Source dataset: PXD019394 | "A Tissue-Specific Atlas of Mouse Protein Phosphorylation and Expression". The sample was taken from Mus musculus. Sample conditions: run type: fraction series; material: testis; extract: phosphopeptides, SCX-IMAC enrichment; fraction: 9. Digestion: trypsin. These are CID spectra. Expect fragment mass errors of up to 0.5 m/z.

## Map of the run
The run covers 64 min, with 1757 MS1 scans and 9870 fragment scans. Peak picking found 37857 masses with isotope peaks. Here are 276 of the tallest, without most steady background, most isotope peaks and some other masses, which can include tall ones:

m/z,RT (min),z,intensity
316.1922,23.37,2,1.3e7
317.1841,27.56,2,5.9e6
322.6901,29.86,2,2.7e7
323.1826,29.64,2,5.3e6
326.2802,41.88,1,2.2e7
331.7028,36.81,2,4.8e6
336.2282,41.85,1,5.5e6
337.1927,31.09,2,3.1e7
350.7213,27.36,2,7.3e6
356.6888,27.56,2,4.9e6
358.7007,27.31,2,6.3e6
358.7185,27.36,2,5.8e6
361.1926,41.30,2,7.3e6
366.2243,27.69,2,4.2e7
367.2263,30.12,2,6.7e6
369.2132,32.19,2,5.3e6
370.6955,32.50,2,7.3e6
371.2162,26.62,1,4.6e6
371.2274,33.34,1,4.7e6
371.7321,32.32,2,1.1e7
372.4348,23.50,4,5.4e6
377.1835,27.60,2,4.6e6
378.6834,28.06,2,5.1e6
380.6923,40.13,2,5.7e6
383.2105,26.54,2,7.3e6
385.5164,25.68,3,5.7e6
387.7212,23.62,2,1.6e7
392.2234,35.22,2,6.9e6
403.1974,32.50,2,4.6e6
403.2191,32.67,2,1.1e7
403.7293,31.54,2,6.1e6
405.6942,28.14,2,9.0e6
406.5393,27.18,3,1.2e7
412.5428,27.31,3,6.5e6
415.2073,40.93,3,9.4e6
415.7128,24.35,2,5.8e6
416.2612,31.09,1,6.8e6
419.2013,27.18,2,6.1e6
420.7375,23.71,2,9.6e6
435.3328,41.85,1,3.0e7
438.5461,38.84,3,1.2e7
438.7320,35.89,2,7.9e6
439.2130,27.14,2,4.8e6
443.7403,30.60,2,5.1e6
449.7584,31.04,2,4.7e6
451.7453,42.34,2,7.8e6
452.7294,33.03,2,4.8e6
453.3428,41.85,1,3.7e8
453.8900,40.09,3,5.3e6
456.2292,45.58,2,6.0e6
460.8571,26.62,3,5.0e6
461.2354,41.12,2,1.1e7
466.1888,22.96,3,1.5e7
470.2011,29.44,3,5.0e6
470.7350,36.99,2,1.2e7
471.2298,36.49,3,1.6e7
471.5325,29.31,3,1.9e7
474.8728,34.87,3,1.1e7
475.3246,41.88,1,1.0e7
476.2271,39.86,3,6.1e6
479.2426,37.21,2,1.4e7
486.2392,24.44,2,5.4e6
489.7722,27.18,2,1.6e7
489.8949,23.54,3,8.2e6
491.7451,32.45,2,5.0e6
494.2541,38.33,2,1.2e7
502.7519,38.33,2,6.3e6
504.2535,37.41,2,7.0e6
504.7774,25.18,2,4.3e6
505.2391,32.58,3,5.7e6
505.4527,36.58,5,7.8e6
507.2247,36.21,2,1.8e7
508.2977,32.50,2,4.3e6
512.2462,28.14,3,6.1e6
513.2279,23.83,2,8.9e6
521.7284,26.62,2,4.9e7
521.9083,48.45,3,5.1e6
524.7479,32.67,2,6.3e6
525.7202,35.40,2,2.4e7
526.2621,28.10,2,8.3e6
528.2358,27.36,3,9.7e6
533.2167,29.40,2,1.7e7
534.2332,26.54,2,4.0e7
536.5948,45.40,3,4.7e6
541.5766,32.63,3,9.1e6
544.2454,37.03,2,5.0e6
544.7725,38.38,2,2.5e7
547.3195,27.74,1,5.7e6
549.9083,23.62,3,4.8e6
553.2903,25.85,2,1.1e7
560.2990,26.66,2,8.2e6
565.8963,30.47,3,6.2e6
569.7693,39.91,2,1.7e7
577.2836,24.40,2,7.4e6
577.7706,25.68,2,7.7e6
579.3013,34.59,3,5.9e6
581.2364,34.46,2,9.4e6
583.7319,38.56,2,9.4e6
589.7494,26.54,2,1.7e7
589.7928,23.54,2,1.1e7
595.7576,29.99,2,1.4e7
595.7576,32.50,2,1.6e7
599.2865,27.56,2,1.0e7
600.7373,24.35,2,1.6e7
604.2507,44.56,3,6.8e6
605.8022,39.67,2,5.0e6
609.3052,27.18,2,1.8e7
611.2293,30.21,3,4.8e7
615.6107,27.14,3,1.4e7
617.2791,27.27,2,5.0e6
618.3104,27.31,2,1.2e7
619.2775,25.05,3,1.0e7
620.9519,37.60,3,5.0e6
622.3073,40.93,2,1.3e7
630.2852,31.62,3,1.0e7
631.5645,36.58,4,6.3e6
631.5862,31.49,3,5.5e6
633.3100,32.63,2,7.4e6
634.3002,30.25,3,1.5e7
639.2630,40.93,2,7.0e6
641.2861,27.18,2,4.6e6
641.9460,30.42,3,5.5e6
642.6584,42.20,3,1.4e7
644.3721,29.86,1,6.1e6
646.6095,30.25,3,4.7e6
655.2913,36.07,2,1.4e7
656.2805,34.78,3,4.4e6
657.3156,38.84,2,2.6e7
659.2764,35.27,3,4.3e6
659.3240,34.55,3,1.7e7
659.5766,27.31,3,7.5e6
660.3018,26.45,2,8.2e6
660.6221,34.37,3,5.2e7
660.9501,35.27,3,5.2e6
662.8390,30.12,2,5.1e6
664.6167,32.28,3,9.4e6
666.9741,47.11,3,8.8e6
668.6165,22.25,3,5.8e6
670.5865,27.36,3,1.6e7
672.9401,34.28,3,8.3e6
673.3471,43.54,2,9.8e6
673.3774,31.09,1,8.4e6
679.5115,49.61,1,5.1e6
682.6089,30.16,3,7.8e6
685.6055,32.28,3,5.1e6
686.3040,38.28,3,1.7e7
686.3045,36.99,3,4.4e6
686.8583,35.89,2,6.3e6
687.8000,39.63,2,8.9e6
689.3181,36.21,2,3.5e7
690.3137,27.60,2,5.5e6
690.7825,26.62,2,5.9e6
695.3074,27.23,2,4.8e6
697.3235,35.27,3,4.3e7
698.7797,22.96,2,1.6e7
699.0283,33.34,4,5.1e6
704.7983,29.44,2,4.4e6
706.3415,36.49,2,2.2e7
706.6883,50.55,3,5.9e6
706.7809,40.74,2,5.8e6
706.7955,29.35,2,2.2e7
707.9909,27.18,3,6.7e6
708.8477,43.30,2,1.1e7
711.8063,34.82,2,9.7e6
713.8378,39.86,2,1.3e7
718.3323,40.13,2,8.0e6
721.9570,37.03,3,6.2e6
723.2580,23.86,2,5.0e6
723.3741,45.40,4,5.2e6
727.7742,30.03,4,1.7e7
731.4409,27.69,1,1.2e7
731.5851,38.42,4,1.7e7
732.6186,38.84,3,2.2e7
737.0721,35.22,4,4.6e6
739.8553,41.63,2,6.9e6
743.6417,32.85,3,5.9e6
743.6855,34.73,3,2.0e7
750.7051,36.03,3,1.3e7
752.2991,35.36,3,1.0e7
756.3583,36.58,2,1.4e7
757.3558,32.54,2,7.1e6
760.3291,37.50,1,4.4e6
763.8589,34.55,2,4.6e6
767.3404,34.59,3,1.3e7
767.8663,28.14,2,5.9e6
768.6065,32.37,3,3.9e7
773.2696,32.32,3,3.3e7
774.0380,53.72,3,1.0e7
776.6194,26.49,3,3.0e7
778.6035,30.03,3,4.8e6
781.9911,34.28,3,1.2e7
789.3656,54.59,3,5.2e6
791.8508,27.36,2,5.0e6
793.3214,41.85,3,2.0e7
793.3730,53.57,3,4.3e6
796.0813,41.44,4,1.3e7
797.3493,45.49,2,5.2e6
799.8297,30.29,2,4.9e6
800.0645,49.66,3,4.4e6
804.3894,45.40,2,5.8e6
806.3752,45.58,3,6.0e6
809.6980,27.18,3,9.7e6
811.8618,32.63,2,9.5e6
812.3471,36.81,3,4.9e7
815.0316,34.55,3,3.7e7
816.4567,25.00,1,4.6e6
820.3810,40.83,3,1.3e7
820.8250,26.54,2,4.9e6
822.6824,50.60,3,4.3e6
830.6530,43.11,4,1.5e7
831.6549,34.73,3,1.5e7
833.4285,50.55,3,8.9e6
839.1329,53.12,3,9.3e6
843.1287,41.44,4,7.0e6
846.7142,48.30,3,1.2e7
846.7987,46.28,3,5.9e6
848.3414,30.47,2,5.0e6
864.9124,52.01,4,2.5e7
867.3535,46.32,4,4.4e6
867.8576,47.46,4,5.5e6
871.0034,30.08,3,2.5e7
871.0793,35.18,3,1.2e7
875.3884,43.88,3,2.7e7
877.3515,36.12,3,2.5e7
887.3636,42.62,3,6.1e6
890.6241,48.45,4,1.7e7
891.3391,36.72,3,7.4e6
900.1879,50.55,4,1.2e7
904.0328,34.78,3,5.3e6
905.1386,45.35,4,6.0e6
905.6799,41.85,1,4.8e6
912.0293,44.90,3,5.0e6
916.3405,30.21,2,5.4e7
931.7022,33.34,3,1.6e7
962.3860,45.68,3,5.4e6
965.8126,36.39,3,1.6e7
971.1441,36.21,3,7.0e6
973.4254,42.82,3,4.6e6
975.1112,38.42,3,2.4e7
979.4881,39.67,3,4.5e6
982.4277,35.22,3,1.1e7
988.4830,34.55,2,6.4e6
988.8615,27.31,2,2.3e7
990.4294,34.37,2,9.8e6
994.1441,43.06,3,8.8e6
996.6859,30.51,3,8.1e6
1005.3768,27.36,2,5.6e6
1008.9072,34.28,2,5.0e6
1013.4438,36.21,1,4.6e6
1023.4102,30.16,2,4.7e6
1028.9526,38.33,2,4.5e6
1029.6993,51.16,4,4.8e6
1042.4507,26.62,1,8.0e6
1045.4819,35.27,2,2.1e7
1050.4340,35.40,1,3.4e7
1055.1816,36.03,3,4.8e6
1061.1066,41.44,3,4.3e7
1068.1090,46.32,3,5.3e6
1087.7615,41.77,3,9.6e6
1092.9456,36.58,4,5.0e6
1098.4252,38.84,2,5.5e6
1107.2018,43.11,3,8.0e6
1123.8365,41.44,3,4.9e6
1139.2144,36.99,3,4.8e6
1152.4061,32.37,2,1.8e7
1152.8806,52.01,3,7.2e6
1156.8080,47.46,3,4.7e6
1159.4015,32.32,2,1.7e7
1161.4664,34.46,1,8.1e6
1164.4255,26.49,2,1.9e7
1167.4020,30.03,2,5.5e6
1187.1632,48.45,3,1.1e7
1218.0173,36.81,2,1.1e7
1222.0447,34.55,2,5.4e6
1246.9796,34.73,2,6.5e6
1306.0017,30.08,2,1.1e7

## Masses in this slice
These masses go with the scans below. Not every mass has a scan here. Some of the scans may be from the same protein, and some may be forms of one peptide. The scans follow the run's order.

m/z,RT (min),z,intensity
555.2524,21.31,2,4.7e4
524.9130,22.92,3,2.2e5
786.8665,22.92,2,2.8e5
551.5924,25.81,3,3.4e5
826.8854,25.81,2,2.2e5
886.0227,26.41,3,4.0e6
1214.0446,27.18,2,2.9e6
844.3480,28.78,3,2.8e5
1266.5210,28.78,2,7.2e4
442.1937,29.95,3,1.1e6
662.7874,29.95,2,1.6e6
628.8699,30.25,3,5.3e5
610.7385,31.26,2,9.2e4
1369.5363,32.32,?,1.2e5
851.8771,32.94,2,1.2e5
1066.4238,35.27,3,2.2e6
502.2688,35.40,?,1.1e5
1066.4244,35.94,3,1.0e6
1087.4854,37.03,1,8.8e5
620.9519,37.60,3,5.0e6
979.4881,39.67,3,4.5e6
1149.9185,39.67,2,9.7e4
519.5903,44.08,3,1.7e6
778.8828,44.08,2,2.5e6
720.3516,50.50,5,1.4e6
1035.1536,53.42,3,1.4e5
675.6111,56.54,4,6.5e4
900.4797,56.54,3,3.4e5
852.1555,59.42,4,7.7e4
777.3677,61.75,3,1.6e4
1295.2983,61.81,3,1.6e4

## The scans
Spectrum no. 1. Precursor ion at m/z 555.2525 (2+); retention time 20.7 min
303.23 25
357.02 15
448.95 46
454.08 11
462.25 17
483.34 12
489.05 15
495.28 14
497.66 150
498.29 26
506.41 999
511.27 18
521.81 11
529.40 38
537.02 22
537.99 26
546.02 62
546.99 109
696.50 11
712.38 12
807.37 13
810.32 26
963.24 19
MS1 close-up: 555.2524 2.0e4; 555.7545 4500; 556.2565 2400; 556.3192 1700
Candidate peptides: {"DAINS(+79.97)PERK": "99%"}
Peak assignments: 303.23 is y2, 448.95 is y8-98^2, 483.34 is b5-98, 497.66 is y8^2, 506.41 is p-98^2, 529.40 is y4, 712.38 is y6-98, 807.37 is b7, 810.32 is y6

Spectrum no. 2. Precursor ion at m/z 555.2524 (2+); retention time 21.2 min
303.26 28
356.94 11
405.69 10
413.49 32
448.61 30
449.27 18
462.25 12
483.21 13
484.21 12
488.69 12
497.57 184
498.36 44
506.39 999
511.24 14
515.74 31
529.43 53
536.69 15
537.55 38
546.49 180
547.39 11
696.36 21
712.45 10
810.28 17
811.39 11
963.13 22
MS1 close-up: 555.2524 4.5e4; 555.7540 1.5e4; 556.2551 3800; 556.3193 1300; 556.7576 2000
Same precursor as scan 1. The peaks in common include that scan's y2, y4 and y8^2.
Candidate peptides: {"DAINS(+79.97)PERK": "99%"}
Peak assignments: 303.26 is y2, 413.49 is y7-98^2, 483.21 is b5-98, 497.57 is y8^2, 506.39 is p-98^2, 529.43 is y4, 546.49 is p-18^2, 696.36 is y5, 712.45 is y6-98

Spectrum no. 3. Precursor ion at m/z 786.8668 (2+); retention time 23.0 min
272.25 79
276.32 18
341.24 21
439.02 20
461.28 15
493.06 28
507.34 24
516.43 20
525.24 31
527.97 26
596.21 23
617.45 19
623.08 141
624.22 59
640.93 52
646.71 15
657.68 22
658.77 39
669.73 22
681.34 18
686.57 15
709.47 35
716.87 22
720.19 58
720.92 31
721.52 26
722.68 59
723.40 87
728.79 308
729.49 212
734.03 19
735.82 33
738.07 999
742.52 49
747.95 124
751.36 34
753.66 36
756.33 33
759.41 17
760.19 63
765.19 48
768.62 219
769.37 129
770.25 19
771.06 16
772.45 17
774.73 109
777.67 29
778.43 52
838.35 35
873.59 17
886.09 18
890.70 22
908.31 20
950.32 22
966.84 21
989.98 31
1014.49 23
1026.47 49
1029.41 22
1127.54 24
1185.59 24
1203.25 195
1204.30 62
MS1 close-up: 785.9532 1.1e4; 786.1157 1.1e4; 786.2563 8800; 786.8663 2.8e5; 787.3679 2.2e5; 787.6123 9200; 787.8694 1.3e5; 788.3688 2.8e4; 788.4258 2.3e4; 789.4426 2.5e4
Candidate peptides: {"ASVTSTSTSKPSS(+79.97)PR": "95%"}
Peak assignments: 272.25 is y2, 439.02 is y3, 525.24 is y5-98, 623.08 is y5, 624.22 is y5 13C, 738.07 is p-98^2, 751.36 is y6, 838.35 is y7, 1026.47 is y9, 1127.54 is y10

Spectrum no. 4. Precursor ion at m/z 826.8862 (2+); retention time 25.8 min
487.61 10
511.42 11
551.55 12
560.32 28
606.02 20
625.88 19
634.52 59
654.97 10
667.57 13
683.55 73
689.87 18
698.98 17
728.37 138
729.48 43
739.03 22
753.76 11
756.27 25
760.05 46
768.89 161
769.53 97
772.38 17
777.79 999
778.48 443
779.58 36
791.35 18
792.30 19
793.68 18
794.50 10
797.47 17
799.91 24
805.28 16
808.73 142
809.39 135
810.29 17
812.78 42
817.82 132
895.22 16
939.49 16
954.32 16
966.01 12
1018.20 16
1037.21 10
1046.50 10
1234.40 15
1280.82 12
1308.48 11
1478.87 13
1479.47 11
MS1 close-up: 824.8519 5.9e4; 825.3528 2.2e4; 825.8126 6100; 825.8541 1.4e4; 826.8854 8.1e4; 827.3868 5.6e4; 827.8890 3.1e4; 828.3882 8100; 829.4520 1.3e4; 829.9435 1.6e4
Candidate peptides: {"ASEGPSSAAS(+79.97)PAGTVKR": "98%"}
Peak assignments: 560.32 is y5, 634.52 is y14-98^2, 683.55 is y14^2, 728.37 is y7, 729.48 is y7 13C, 739.03 is y15-18^2, 777.79 is p-98^2, 797.47 is y8-98, 817.82 is p-18^2, 939.49 is y10-98

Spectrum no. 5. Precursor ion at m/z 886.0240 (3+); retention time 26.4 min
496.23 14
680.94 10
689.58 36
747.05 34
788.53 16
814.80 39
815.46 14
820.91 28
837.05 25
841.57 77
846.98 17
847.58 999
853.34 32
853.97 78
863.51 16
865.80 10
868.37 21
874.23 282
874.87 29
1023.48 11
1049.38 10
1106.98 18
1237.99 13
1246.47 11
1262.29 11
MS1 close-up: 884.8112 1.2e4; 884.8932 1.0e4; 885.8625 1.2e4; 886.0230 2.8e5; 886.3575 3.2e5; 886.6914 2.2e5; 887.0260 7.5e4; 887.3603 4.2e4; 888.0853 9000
Candidate peptides: {"ETNVS(+79.97)KEDT(+79.97)DQEEKASNEDVTK": "70%", "ET(+79.97)NVSKEDT(+79.97)DQEEKASNEDVTK": "15%"}
Peak assignments for the leading candidate: 747.05 is y13^2, 868.37 is b7

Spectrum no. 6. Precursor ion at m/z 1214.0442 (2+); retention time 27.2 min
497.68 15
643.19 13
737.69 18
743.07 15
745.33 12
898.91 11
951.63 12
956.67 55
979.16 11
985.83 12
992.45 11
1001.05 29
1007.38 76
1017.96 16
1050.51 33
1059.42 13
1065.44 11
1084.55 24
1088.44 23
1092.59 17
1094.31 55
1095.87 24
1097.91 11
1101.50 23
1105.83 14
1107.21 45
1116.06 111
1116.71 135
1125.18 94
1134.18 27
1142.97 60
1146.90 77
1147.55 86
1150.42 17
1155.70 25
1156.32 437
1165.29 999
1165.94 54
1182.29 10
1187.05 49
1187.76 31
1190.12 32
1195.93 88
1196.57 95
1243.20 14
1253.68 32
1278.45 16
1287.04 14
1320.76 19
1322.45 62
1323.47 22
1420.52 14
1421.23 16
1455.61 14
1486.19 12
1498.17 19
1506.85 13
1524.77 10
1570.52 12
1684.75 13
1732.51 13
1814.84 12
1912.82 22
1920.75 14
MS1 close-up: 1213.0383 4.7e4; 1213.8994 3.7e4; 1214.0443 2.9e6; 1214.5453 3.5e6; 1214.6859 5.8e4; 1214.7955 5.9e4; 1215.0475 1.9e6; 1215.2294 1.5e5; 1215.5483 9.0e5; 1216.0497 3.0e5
Candidate peptides: {"SIQSVKTS(+79.97)RDAS(+79.97)PSSSSAVASSK": "55%", "SIQSVKT(+79.97)SRDAS(+79.97)PSSSSAVASSK": "30%"}
Peak assignments for the leading candidate: 1001.05 is y20-98^2, 1007.38 is y11, 1050.51 is b9-17, 1084.55 is b10-98, 1147.55 is y13-98, 1155.70 is b11-98, 1165.29 is p-98^2, 1253.68 is b11, 1322.45 is b12-98, 1323.47 is b12-98 13C, 1814.84 is y18-98, 1912.82 is y18

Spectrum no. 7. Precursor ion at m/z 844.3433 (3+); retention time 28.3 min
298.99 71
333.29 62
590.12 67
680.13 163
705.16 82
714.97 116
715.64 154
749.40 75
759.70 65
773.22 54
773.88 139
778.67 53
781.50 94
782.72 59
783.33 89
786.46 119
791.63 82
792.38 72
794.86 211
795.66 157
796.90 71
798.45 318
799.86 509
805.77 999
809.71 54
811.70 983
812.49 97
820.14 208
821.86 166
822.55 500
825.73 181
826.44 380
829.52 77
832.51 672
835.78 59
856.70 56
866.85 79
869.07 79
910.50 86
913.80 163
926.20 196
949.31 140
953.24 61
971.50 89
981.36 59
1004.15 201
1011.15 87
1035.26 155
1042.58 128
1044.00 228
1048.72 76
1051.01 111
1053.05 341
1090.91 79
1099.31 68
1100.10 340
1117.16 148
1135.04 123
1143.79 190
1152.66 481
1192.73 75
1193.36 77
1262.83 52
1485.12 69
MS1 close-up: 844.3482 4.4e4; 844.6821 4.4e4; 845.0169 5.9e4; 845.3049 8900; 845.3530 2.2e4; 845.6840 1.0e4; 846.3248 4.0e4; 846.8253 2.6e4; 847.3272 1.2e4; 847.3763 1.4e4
Candidate peptides: {"NLAKPGVTSTSDS(+79.97)EDEDDQEGEK": "25%", "NLAKPGVTSTS(+79.97)DSEDEDDQEGEK": "20%", "NLAKPGVTST(+79.97)SDSEDEDDQEGEK": "20%", "NLAKPGVTS(+79.97)TSDSEDEDDQEGEK": "20%"}
Peak assignments for the leading candidate: 298.99 is b3, 590.12 is y5, 680.13 is b7, 705.16 is y6, 781.50 is b8 or y13^2, 791.63 is b15^2, 811.70 is p-98^3, 820.14 is y7, 832.51 is y14^2, 866.85 is y15-18^2, 913.80 is b17^2, 926.20 is y16^2, 949.31 is y8, 971.50 is b18^2, 1004.15 is y18^2 or y19-98^2, 1035.26 is b19^2, 1044.00 is y19-18^2, 1051.01 is b20-98^2, 1053.05 is y19^2, 1090.91 is b20-18^2, 1100.10 is b20^2, 1117.16 is y20^2, 1152.66 is y21^2, 1192.73 is b22^2, 1193.36 is y10

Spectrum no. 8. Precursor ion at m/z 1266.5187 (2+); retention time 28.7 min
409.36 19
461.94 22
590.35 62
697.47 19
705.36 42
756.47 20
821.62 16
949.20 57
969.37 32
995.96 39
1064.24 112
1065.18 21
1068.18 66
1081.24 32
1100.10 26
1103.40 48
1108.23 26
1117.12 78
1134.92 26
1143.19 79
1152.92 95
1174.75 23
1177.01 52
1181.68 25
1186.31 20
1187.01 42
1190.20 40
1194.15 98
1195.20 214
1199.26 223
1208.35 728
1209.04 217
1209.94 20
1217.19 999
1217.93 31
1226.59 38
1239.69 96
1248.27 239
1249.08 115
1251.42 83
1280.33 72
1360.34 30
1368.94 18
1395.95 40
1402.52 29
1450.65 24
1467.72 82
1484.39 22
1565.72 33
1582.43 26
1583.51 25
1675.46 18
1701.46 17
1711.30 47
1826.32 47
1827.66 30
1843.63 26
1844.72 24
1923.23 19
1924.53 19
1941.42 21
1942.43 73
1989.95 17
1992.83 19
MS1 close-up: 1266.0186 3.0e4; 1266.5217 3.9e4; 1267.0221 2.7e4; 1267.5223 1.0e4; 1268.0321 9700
Candidate peptides: {"NLAKPGVTS(+79.97)TSDSEDEDDQEGEK at M+1": "40%", "NLAKPGVTSTS(+79.97)DSEDEDDQEGEK at M+1": "40%", "NLAKPGVT(+79.97)STSDSEDEDDQEGEK at M+1": "15%", "NLAKPGVTST(+79.97)SDSEDEDDQEGEK at M+1": "5%"}
Peak assignments for the leading candidate: 461.94 is y4, 590.35 is y5, 705.36 is y6, 949.20 is y8, 1064.24 is y9, 1065.18 is y9 13C, 1103.40 is y21-98^2, 1152.92 is y21^2, 1209.04 is y22^2, 1217.19 is p-98^2, 1251.42 is b12, 1280.33 is y11, 1450.65 is b14-17, 1467.72 is b14, 1484.39 is b15-98, 1582.43 is b15, 1843.63 is b18-98, 1844.72 is b18-98 13C, 1924.53 is b18-17

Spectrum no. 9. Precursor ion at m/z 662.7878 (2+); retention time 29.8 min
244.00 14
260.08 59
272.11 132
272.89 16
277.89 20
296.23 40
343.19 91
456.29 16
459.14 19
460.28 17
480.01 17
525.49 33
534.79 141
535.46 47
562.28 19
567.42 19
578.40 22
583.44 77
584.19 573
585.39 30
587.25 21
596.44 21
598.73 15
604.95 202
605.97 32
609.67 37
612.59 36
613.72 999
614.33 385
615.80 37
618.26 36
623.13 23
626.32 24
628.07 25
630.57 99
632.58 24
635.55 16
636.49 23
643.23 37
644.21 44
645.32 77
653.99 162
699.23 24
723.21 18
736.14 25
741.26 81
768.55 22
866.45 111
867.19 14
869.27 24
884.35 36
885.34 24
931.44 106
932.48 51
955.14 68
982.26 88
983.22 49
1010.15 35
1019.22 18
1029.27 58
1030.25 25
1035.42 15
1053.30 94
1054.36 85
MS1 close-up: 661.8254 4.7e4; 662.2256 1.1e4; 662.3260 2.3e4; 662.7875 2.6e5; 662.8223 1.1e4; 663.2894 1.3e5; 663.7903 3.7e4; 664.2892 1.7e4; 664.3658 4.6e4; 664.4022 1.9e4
Candidate peptides: {"ASHYS(+79.97)DQLAPR": "99%"}
Peak assignments: 272.11 is y2, 296.23 is b3, 343.19 is y3, 534.79 is y9-98^2, 578.40 is y10-98^2, 584.19 is y5, 585.39 is y5 13C, 613.72 is p-98^2, 626.32 is b5, 643.23 is b6-98, 653.99 is p-18^2, 699.23 is y6, 741.26 is b6, 866.45 is y7, 869.27 is b7, 884.35 is b8-98, 885.34 is b8-98 13C, 931.44 is y8-98, 932.48 is y8-98 13C, 982.26 is b8, 983.22 is b8 13C, 1029.27 is y8, 1030.25 is y8 13C, 1053.30 is b9

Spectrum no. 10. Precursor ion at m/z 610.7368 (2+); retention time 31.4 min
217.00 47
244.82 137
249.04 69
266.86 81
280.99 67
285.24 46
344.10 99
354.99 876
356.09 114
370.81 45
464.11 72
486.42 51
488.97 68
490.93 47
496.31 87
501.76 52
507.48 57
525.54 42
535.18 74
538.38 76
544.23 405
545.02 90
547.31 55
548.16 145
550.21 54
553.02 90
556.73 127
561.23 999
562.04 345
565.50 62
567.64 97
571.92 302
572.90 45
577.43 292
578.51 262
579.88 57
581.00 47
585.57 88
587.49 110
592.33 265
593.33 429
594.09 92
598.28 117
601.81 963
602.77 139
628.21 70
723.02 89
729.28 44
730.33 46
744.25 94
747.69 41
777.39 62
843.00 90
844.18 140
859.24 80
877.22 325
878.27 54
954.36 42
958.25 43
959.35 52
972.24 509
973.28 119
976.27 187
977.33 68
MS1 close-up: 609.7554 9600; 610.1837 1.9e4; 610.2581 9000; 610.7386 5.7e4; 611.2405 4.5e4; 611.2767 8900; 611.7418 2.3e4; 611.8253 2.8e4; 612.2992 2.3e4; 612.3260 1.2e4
Candidate peptides: {"DEVFHTDQDD": "99%"}
Peak assignments: 217.00 is a2, 244.82 is b2, 249.04 is y2, 344.10 is b3, 490.93 is b4, 544.23 is b9^2 or y9-18^2, 553.02 is y9^2, 593.33 is y5, 601.81 is p-18^2, 628.21 is b5, 729.28 is b6, 730.33 is y6, 844.18 is b7, 859.24 is y7-18, 877.22 is y7, 878.27 is y7 13C, 954.36 is b8-18, 958.25 is y8-18, 959.35 is y8-17, 972.24 is b8, 973.28 is b8 13C, 976.27 is y8, 977.33 is y8 13C

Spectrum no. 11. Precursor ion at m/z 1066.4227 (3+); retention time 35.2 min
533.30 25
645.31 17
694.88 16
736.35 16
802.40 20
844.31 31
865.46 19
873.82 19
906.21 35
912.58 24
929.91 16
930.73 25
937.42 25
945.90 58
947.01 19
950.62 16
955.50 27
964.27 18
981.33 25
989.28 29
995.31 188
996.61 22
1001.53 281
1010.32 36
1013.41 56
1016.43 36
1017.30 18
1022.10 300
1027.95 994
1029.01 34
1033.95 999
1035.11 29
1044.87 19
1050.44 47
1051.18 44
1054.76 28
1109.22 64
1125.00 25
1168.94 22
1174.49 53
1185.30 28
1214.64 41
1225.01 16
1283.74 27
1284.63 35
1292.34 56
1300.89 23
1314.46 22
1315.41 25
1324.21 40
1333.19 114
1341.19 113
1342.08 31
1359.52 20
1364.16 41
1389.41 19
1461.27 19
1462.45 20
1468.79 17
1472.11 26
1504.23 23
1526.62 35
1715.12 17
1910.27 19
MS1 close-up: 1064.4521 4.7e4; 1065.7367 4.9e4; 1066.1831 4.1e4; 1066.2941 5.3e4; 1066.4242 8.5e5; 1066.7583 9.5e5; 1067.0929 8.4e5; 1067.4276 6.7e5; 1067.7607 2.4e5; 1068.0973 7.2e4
Candidate peptides: {"(-17.03)-QSNASS(+79.97)DVEVEEKETNVS(+79.97)KEDTDQEEK": "35%", "(-17.03)-QS(+79.97)NASSDVEVEEKETNVS(+79.97)KEDTDQEEK": "25%", "(-17.03)-QSNAS(+79.97)SDVEVEEKETNVS(+79.97)KEDTDQEEK": "20%", "(-17.03)-QSNASS(+79.97)DVEVEEKETNVSKEDT(+79.97)DQEEK": "5%"}
Peak assignments for the leading candidate: 533.30 is y4, 930.73 is y15^2, 945.90 is y16-98^2, 955.50 is b17^2, 981.33 is b9, 995.31 is y16^2, 1010.32 is y17-98^2, 1033.95 is p-98^3, 1050.44 is y17-18^2, 1109.22 is y18^2, 1333.19 is b23^2, 1364.16 is y22^2

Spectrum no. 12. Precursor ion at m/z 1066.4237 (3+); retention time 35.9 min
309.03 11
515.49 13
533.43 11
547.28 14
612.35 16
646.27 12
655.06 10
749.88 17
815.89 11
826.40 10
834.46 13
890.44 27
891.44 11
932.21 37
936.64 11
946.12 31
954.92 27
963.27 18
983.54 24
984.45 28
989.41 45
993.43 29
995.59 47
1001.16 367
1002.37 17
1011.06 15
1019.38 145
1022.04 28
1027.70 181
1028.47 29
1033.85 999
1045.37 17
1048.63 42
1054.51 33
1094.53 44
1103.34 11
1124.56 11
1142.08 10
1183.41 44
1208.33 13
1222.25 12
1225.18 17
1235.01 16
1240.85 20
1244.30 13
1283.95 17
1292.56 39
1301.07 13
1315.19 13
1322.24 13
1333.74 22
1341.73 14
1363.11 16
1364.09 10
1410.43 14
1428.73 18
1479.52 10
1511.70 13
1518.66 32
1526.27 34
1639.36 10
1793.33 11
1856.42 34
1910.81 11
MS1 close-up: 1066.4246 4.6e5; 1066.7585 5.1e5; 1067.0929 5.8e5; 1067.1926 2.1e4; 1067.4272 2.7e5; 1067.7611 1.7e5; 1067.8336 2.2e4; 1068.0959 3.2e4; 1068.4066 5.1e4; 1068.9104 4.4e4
Candidate peptides: {"(-17.03)-QS(+79.97)NASS(+79.97)DVEVEEKETNVSKEDTDQEEK": "35%", "(-17.03)-QS(+79.97)NAS(+79.97)SDVEVEEKETNVSKEDTDQEEK": "35%", "(-17.03)-QSNAS(+79.97)S(+79.97)DVEVEEKETNVSKEDTDQEEK": "25%"}
Peak assignments for the leading candidate: 890.44 is y15^2, 932.21 is b8, 954.92 is y16^2, 993.43 is y8, 995.59 is b17^2, 1019.38 is y17^2, 1033.85 is p-98^3, 1183.41 is y20^2, 1240.85 is y21^2, 1526.27 is b26^2

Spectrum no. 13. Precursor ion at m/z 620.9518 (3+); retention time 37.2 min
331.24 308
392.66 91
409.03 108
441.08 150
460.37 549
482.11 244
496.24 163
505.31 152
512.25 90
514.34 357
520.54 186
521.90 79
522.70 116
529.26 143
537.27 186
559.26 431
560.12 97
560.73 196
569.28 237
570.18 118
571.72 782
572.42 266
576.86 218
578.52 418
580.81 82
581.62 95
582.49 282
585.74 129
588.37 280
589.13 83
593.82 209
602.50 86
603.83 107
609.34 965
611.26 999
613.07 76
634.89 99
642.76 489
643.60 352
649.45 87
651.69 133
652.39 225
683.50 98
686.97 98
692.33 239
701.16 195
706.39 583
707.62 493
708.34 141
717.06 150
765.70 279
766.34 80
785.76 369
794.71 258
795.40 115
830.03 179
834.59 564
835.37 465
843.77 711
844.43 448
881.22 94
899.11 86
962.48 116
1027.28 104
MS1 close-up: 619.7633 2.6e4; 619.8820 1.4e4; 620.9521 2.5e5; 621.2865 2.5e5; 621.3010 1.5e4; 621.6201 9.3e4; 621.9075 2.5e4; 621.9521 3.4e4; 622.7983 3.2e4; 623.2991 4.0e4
Candidate peptides: {"RTS(+79.97)MGGTQQQFVEGVR": "45%", "RTSMGGT(+79.97)QQQFVEGVR": "30%", "RT(+79.97)SMGGTQQQFVEGVR": "20%"}
Peak assignments for the leading candidate: 331.24 is y3, 460.37 is y4, 482.11 is y8^2, 514.34 is b9^2, 529.26 is b10-98^2, 559.26 is y5, 560.12 is y5 13C, 578.52 is b10^2, 613.07 is b5, 706.39 is y6, 717.06 is b13-98^2, 794.71 is b14^2 or b15-98^2, 834.59 is y7, 843.77 is b15^2, 962.48 is y8, 1027.28 is b9

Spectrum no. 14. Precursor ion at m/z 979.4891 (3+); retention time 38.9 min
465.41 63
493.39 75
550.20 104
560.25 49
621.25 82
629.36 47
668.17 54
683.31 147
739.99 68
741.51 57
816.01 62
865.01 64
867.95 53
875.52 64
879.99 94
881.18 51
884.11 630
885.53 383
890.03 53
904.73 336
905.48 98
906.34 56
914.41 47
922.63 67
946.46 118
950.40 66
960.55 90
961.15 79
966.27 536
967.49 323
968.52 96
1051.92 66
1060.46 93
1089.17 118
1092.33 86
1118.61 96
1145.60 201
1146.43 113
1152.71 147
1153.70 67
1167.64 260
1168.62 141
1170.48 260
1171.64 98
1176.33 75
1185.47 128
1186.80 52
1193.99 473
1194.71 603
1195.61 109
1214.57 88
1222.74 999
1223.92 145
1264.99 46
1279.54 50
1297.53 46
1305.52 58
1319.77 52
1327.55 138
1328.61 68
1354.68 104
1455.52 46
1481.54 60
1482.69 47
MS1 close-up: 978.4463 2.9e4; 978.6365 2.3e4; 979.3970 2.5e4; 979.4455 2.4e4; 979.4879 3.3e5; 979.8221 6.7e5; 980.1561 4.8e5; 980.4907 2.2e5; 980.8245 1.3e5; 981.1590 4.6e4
Candidate peptides: no peptide assigned

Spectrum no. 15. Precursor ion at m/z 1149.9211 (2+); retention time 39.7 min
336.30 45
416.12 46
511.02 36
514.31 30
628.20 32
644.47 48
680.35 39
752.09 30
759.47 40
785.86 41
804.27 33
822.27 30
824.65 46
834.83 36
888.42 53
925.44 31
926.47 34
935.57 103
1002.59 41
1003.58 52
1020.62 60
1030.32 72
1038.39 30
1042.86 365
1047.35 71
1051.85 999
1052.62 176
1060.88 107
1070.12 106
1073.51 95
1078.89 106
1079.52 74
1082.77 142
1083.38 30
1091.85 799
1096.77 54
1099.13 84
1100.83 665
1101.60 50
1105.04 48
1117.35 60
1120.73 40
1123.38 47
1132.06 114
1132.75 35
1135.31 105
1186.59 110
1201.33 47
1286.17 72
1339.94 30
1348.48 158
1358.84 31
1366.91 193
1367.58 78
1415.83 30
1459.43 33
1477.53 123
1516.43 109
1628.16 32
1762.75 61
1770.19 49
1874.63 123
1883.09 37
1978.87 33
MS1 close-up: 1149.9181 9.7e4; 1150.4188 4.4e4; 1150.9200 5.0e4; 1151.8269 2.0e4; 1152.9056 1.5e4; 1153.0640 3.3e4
Candidate peptides: {"RTS(+79.97)S(+79.97)DDESEEDEDDLLQR": "55%", "RT(+79.97)SS(+79.97)DDESEEDEDDLLQR": "25%", "RT(+79.97)S(+79.97)SDDESEEDEDDLLQR": "20%"}
Peak assignments for the leading candidate: 416.12 is y3, 644.47 is y5, 759.47 is y6, 804.27 is b6-18, 822.27 is b6, 888.42 is y7, 1003.58 is y8, 1038.39 is b8, 1100.83 is p-98^2, 1348.48 is y11, 1459.43 is y12-18, 1477.53 is y12, 1874.63 is y15

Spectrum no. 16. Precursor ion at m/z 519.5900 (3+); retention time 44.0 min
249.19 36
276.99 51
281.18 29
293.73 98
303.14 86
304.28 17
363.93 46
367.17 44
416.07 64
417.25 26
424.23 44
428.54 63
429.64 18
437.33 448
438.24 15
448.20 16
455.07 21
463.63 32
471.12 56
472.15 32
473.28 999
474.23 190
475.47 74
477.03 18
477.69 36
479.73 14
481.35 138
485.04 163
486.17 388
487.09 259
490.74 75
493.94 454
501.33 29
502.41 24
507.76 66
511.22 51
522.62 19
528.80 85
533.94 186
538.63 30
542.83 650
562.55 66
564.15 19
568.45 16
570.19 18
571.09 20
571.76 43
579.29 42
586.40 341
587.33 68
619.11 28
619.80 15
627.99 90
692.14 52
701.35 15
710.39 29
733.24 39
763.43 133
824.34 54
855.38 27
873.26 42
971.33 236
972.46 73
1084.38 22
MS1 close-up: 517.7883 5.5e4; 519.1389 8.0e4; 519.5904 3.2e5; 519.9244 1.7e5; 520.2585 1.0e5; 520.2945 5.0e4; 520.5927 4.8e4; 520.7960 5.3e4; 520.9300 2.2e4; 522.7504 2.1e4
Candidate peptides: {"RSLS(+79.97)ADNFIGIQR": "95%"}
Peak assignments: 249.19 is b5-98^2, 293.73 is y5^2, 303.14 is y2, 363.93 is b7-98^2, 367.17 is y6^2, 424.23 is y7^2, 437.33 is b8-98^2, 473.28 is y4, 474.23 is y4 13C, 486.17 is b8^2, 493.94 is b9-98^2, 533.94 is b9-18^2, 542.83 is b9^2, 579.29 is b11-98^2, 586.40 is y5, 587.33 is y5 13C, 627.99 is b11^2, 710.39 is b6, 824.34 is b7, 971.33 is b8, 972.46 is b8 13C, 1084.38 is b9

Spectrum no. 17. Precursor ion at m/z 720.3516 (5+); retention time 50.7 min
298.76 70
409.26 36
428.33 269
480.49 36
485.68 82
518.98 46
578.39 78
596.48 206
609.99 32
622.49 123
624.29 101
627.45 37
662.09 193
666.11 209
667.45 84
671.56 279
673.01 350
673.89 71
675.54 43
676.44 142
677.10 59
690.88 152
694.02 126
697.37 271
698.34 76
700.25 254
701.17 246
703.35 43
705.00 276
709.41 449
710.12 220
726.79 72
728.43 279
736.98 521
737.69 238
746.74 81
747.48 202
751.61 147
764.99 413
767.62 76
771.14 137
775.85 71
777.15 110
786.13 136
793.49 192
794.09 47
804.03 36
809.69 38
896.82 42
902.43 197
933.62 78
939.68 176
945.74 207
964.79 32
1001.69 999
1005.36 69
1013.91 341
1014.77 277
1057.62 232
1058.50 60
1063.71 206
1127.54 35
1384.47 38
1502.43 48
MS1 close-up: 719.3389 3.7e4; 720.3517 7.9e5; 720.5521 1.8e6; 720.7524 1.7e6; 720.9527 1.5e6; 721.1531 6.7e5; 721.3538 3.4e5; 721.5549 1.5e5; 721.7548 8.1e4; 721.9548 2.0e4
Candidate peptides: {"SS(+79.97)PQLDPLRKS(+79.97)PTMEQAVQTASAHLPAPAPVGR": "30%", "S(+79.97)SPQLDPLRKS(+79.97)PTMEQAVQTASAHLPAPAPVGR": "25%", "SS(+79.97)PQLDPLRKSPT(+79.97)MEQAVQTASAHLPAPAPVGR": "10%", "S(+79.97)S(+79.97)PQLDPLRKSPTMEQAVQTASAHLPAPAPVGR": "10%"}
Peak assignments for the leading candidate: 298.76 is y6^2, 428.33 is y4, 480.49 is b4, 578.39 is y6-18, 596.48 is y6, 622.49 is y13^2, 667.45 is y7, 673.01 is y14^2, 676.44 is b17^3 or b11-18^2, 709.41 is b18^3, 736.98 is y15^2, 747.48 is y8-17, 945.74 is b25^3, 1013.91 is b17^2, 1063.71 is b18^2, 1127.54 is b19^2

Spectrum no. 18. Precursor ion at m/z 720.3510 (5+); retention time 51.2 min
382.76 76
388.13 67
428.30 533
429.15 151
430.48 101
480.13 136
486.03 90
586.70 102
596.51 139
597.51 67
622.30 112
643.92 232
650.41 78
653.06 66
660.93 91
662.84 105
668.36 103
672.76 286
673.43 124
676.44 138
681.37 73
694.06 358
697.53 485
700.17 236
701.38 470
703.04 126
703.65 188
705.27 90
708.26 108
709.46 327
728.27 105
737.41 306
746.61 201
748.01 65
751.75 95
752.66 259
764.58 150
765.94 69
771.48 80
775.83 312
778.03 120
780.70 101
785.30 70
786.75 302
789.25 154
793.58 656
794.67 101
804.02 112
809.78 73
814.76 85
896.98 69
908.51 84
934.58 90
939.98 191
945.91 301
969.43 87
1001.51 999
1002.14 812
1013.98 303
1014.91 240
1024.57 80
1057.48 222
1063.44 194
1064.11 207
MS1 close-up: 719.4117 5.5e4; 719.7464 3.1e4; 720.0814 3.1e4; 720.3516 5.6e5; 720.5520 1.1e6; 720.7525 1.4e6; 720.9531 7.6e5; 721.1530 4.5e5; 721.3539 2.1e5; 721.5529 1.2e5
Candidate peptides: {"SS(+79.97)PQLDPLRKS(+79.97)PTMEQAVQTASAHLPAPAPVGR": "40%", "S(+79.97)SPQLDPLRKS(+79.97)PTMEQAVQTASAHLPAPAPVGR": "25%", "SS(+79.97)PQLDPLRKSPT(+79.97)MEQAVQTASAHLPAPAPVGR": "10%", "S(+79.97)SPQLDPLRKSPT(+79.97)MEQAVQTASAHLPAPAPVGR": "5%"}
Peak assignments for the leading candidate: 382.76 is y8^2, 428.30 is y4, 429.15 is y4 13C, 480.13 is b4, 596.51 is y6, 597.51 is y6 13C, 650.41 is y7-17, 708.26 is b6, 709.46 is b18^3, 764.58 is y8, 786.75 is y16^2, 1001.51 is b27^3 or b28-98^3, 1013.98 is b17^2, 1063.44 is b18^2

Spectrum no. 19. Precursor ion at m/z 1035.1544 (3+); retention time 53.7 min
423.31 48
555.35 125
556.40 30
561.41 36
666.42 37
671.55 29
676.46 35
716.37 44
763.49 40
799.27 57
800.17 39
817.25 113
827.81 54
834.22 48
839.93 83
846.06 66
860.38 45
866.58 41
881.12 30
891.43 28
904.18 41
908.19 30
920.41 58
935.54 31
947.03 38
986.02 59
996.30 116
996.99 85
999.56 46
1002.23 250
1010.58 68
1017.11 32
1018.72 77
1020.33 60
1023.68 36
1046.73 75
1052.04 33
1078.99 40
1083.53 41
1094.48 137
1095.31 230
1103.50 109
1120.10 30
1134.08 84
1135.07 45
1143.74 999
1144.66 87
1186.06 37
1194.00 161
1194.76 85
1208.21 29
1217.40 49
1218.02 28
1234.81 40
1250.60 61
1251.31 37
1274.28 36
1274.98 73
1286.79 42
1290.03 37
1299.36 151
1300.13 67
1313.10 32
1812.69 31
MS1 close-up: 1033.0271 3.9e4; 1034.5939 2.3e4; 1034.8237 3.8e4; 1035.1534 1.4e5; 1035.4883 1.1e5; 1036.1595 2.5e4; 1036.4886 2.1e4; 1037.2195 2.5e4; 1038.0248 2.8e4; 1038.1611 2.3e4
Candidate peptides: {"SC(+57.02)EEPLTPPPHS(+79.97)PTSMLQLIHDPVSPR at M+1": "90%"}
Peak assignments: 555.35 is y5, 556.40 is y5 13C, 716.37 is b6, 799.27 is b7-18, 817.25 is b7, 846.06 is y15^2, 1002.23 is p-98^3, 1094.48 is y20-98^2, 1095.31 is y19^2, 1143.74 is y20^2, 1194.00 is y21^2, 1274.28 is b23-98^2, 1299.36 is y23^2

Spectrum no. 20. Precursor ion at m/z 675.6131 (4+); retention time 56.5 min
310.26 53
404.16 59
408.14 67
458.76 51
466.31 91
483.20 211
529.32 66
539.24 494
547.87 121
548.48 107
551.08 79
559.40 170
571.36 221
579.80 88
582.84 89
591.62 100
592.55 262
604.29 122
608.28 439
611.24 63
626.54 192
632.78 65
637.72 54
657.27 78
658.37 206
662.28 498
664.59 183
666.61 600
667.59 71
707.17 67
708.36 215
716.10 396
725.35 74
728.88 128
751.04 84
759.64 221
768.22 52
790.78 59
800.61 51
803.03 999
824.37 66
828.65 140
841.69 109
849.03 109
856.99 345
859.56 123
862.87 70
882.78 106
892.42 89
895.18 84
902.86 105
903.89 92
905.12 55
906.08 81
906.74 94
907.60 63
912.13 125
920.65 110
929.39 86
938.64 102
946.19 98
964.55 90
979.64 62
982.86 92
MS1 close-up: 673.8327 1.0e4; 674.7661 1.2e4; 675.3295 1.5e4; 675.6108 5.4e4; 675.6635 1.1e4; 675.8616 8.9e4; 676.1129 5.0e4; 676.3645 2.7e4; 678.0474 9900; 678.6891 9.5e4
Candidate peptides: {"TPPGIASTVASLSSVSSAVATPASYHLK": "90%"}
Peak assignments: 458.76 is y8^2, 466.31 is b5, 666.61 is y13^2, 716.10 is y14^2, 725.35 is b8, 728.88 is b16^2, 759.64 is y15^2, 803.03 is y16^2, 824.37 is b9, 856.99 is b19^2, 859.56 is y17^2, 892.42 is b20^2, 902.86 is y18^2, 938.64 is y19^2, 964.55 is b11-18

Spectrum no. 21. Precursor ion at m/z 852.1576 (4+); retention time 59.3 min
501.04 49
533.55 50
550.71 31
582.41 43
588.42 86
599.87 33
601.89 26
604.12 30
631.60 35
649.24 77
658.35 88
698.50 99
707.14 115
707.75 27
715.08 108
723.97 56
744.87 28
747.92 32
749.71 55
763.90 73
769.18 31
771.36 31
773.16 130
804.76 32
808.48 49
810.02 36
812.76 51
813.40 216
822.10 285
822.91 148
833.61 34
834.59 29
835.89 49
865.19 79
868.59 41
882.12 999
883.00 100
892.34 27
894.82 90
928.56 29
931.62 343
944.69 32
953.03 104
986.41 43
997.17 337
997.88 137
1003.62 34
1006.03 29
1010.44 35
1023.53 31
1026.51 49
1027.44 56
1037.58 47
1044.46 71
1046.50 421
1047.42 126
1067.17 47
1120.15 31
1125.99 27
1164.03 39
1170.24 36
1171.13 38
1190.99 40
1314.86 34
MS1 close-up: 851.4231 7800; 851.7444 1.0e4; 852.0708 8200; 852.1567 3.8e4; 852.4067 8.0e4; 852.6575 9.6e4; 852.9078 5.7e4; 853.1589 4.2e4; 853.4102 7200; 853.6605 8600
Candidate peptides: {"AHSSSS(+79.97)LDSQSFVMVPPTDEVAQNLHTLISK": "20%", "AHSSS(+79.97)SLDSQSFVMVPPTDEVAQNLHTLISK": "20%", "AHSS(+79.97)SSLDSQSFVMVPPTDEVAQNLHTLISK": "20%", "AHS(+79.97)SSSLDSQSFVMVPPTDEVAQNLHTLISK": "20%"}
Peak assignments for the leading candidate: 588.42 is y16^3, 698.50 is y6, 707.14 is b13^2, 723.97 is b14-98^2, 773.16 is b14^2 or b15-98^2, 822.10 is b16-98^2 or b15^2, 833.61 is y15^2, 865.19 is b8, 882.12 is y16^2, 931.62 is y17^2, 997.17 is y18^2, 1027.44 is b19^2, 1046.50 is y19^2, 1120.15 is y20^2

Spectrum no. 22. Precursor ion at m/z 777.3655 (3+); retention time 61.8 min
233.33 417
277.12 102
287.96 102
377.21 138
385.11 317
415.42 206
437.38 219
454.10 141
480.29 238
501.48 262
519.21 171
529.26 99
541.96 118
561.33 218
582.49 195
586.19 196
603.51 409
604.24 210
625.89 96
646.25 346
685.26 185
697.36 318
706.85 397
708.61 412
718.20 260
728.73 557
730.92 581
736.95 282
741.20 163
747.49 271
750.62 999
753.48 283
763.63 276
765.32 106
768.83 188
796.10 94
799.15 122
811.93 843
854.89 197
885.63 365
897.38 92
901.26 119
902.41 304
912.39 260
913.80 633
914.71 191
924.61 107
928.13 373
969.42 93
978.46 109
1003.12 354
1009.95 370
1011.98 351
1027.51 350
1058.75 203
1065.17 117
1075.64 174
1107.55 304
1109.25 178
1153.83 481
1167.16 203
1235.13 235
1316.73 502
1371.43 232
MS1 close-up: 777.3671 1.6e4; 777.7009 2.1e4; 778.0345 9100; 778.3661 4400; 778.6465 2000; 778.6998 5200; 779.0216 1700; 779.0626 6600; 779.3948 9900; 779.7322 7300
Candidate peptides: {"YLVLDEADRMLDMGFGPEMK": "99%"}
Peak assignments: 277.12 is b2, 561.33 is y5, 604.24 is b5, 718.20 is b12^2, 765.32 is y7, 811.93 is b14^2, 854.89 is y15-18^2, 885.63 is b15^2, 912.39 is y16-18^2, 913.80 is b16^2

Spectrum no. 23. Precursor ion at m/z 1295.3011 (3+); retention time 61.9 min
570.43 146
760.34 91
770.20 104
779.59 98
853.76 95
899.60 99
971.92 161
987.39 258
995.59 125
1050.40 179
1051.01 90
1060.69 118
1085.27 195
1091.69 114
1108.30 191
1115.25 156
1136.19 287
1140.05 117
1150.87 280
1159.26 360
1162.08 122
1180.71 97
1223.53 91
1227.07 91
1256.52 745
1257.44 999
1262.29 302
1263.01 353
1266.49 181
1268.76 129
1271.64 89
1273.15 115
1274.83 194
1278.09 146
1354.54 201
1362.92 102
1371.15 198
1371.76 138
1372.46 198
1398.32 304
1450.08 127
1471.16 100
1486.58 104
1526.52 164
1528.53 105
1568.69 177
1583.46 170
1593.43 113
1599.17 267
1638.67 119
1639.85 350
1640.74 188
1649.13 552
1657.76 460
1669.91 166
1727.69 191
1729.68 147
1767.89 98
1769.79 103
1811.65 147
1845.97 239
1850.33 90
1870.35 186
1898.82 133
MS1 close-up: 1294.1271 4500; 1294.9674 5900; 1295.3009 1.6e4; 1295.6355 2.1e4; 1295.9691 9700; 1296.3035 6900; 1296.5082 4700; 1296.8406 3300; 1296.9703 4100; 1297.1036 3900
Candidate peptides: {"QTRPVQ(+0.98)SWLC(+57.02)DPDAMEQGDTPLTMLQSQVPNIVK": "15%", "QTRPVQSWLC(+57.02)DPDAMEQ(+0.98)GDTPLTMLQSQVPNIVK": "10%", "QTRPVQSWLC(+57.02)DPDAMEQGDTPLTMLQSQVPNIVK at M+1": "5%", "Q(+0.98)TRPVQSWLC(+57.02)DPDAMEQGDTPLTMLQSQVPNIVK": "5%"}
Peak assignments for the leading candidate: 570.43 is y5, 1051.01 is b18^2, 1108.30 is b19^2, 1115.25 is y20^2, 1159.26 is b20^2, 1256.52 is y11 or y23^2, 1257.44 is b10, 1354.54 is b11-18, 1371.15 is b24-18^2, 1372.46 is b11, 1599.17 is b28-18^2, 1638.67 is b14-17, 1649.13 is b29-18^2 or b29-17^2, 1657.76 is b29^2

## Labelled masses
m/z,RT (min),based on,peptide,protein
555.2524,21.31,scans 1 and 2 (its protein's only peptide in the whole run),DAINS(+79.97)PERK,Kdm5b (rests on one peptide)
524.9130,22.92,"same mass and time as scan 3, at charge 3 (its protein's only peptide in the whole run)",ASVTSTSTSKPSS(+79.97)PR,Usp31 (rests on one peptide)
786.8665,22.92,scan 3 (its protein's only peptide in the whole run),ASVTSTSTSKPSS(+79.97)PR,Usp31 (rests on one peptide)
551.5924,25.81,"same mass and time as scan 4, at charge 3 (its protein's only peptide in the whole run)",ASEGPSSAAS(+79.97)PAGTVKR,Urb1 (rests on one peptide)
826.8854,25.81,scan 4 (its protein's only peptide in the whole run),ASEGPSSAAS(+79.97)PAGTVKR,Urb1 (rests on one peptide)
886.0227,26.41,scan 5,ETNVS(+79.97)KEDT(+79.97)DQEEKASNEDVTK (site uncertain),Psip1
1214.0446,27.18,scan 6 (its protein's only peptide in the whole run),SIQSVKTS(+79.97)RDAS(+79.97)PSSSSAVASSK (site uncertain),Pphln1 (rests on one peptide)
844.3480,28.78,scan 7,NLAKPGVTSTSDS(+79.97)EDEDDQEGEK (site uncertain),Psip1
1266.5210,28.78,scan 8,NLAKPGVTS(+79.97)TSDSEDEDDQEGEK at M+1 (site uncertain),Psip1
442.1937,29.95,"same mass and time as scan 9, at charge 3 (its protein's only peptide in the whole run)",ASHYS(+79.97)DQLAPR,Sec16a (rests on one peptide)
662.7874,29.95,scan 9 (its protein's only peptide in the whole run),ASHYS(+79.97)DQLAPR,Sec16a (rests on one peptide)
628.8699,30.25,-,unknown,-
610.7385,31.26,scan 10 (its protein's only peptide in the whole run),DEVFHTDQDD,Wdr44 (rests on one peptide)
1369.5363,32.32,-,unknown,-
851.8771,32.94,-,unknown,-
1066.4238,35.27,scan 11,(-17.03)-QSNASS(+79.97)DVEVEEKETNVS(+79.97)KEDTDQEEK (site uncertain),Psip1
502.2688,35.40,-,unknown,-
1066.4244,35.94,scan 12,(-17.03)-QS(+79.97)NASS(+79.97)DVEVEEKETNVSKEDTDQEEK (site uncertain),Psip1
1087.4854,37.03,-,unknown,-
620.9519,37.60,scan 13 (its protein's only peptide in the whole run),RTS(+79.97)MGGTQQQFVEGVR (site uncertain),Ctnnb1 (rests on one peptide)
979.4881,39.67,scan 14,unknown,-
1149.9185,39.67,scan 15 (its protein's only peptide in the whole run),RTS(+79.97)S(+79.97)DDESEEDEDDLLQR (site uncertain),Utp18 (rests on one peptide)
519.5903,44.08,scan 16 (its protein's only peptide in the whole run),RSLS(+79.97)ADNFIGIQR,Ccnyl1 (rests on one peptide)
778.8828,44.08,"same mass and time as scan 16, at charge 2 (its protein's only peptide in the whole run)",RSLS(+79.97)ADNFIGIQR,Ccnyl1 (rests on one peptide)
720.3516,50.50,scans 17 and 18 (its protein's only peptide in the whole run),SS(+79.97)PQLDPLRKS(+79.97)PTMEQAVQTASAHLPAPAPVGR (site uncertain),Lsm14a (rests on one peptide)
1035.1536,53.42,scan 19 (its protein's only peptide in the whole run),SC(+57.02)EEPLTPPPHS(+79.97)PTSMLQLIHDPVSPR at M+1,Kdm2a (rests on one peptide)
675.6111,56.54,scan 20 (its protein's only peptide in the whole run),TPPGIASTVASLSSVSSAVATPASYHLK,Vapa (rests on one peptide)
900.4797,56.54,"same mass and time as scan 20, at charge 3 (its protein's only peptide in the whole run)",TPPGIASTVASLSSVSSAVATPASYHLK,Vapa (rests on one peptide)
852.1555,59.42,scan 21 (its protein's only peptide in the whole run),AHSSSS(+79.97)LDSQSFVMVPPTDEVAQNLHTLISK (only a guess),"Spg11, if the peptide is right (rests on one peptide)"
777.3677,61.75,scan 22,YLVLDEADRMLDMGFGPEMK,Ddx4
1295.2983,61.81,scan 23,QTRPVQ(+0.98)SWLC(+57.02)DPDAMEQGDTPLTMLQSQVPNIVK (only a guess),"Cand1, if the peptide is right"

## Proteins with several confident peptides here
- Scans 5, 7, 8, 11 and 12: 3 peptides of PC4 and SFRS1-interacting protein (Psip1, Q99JF8). These scans cover residues 101-135 and 262-284 of its 528 residues.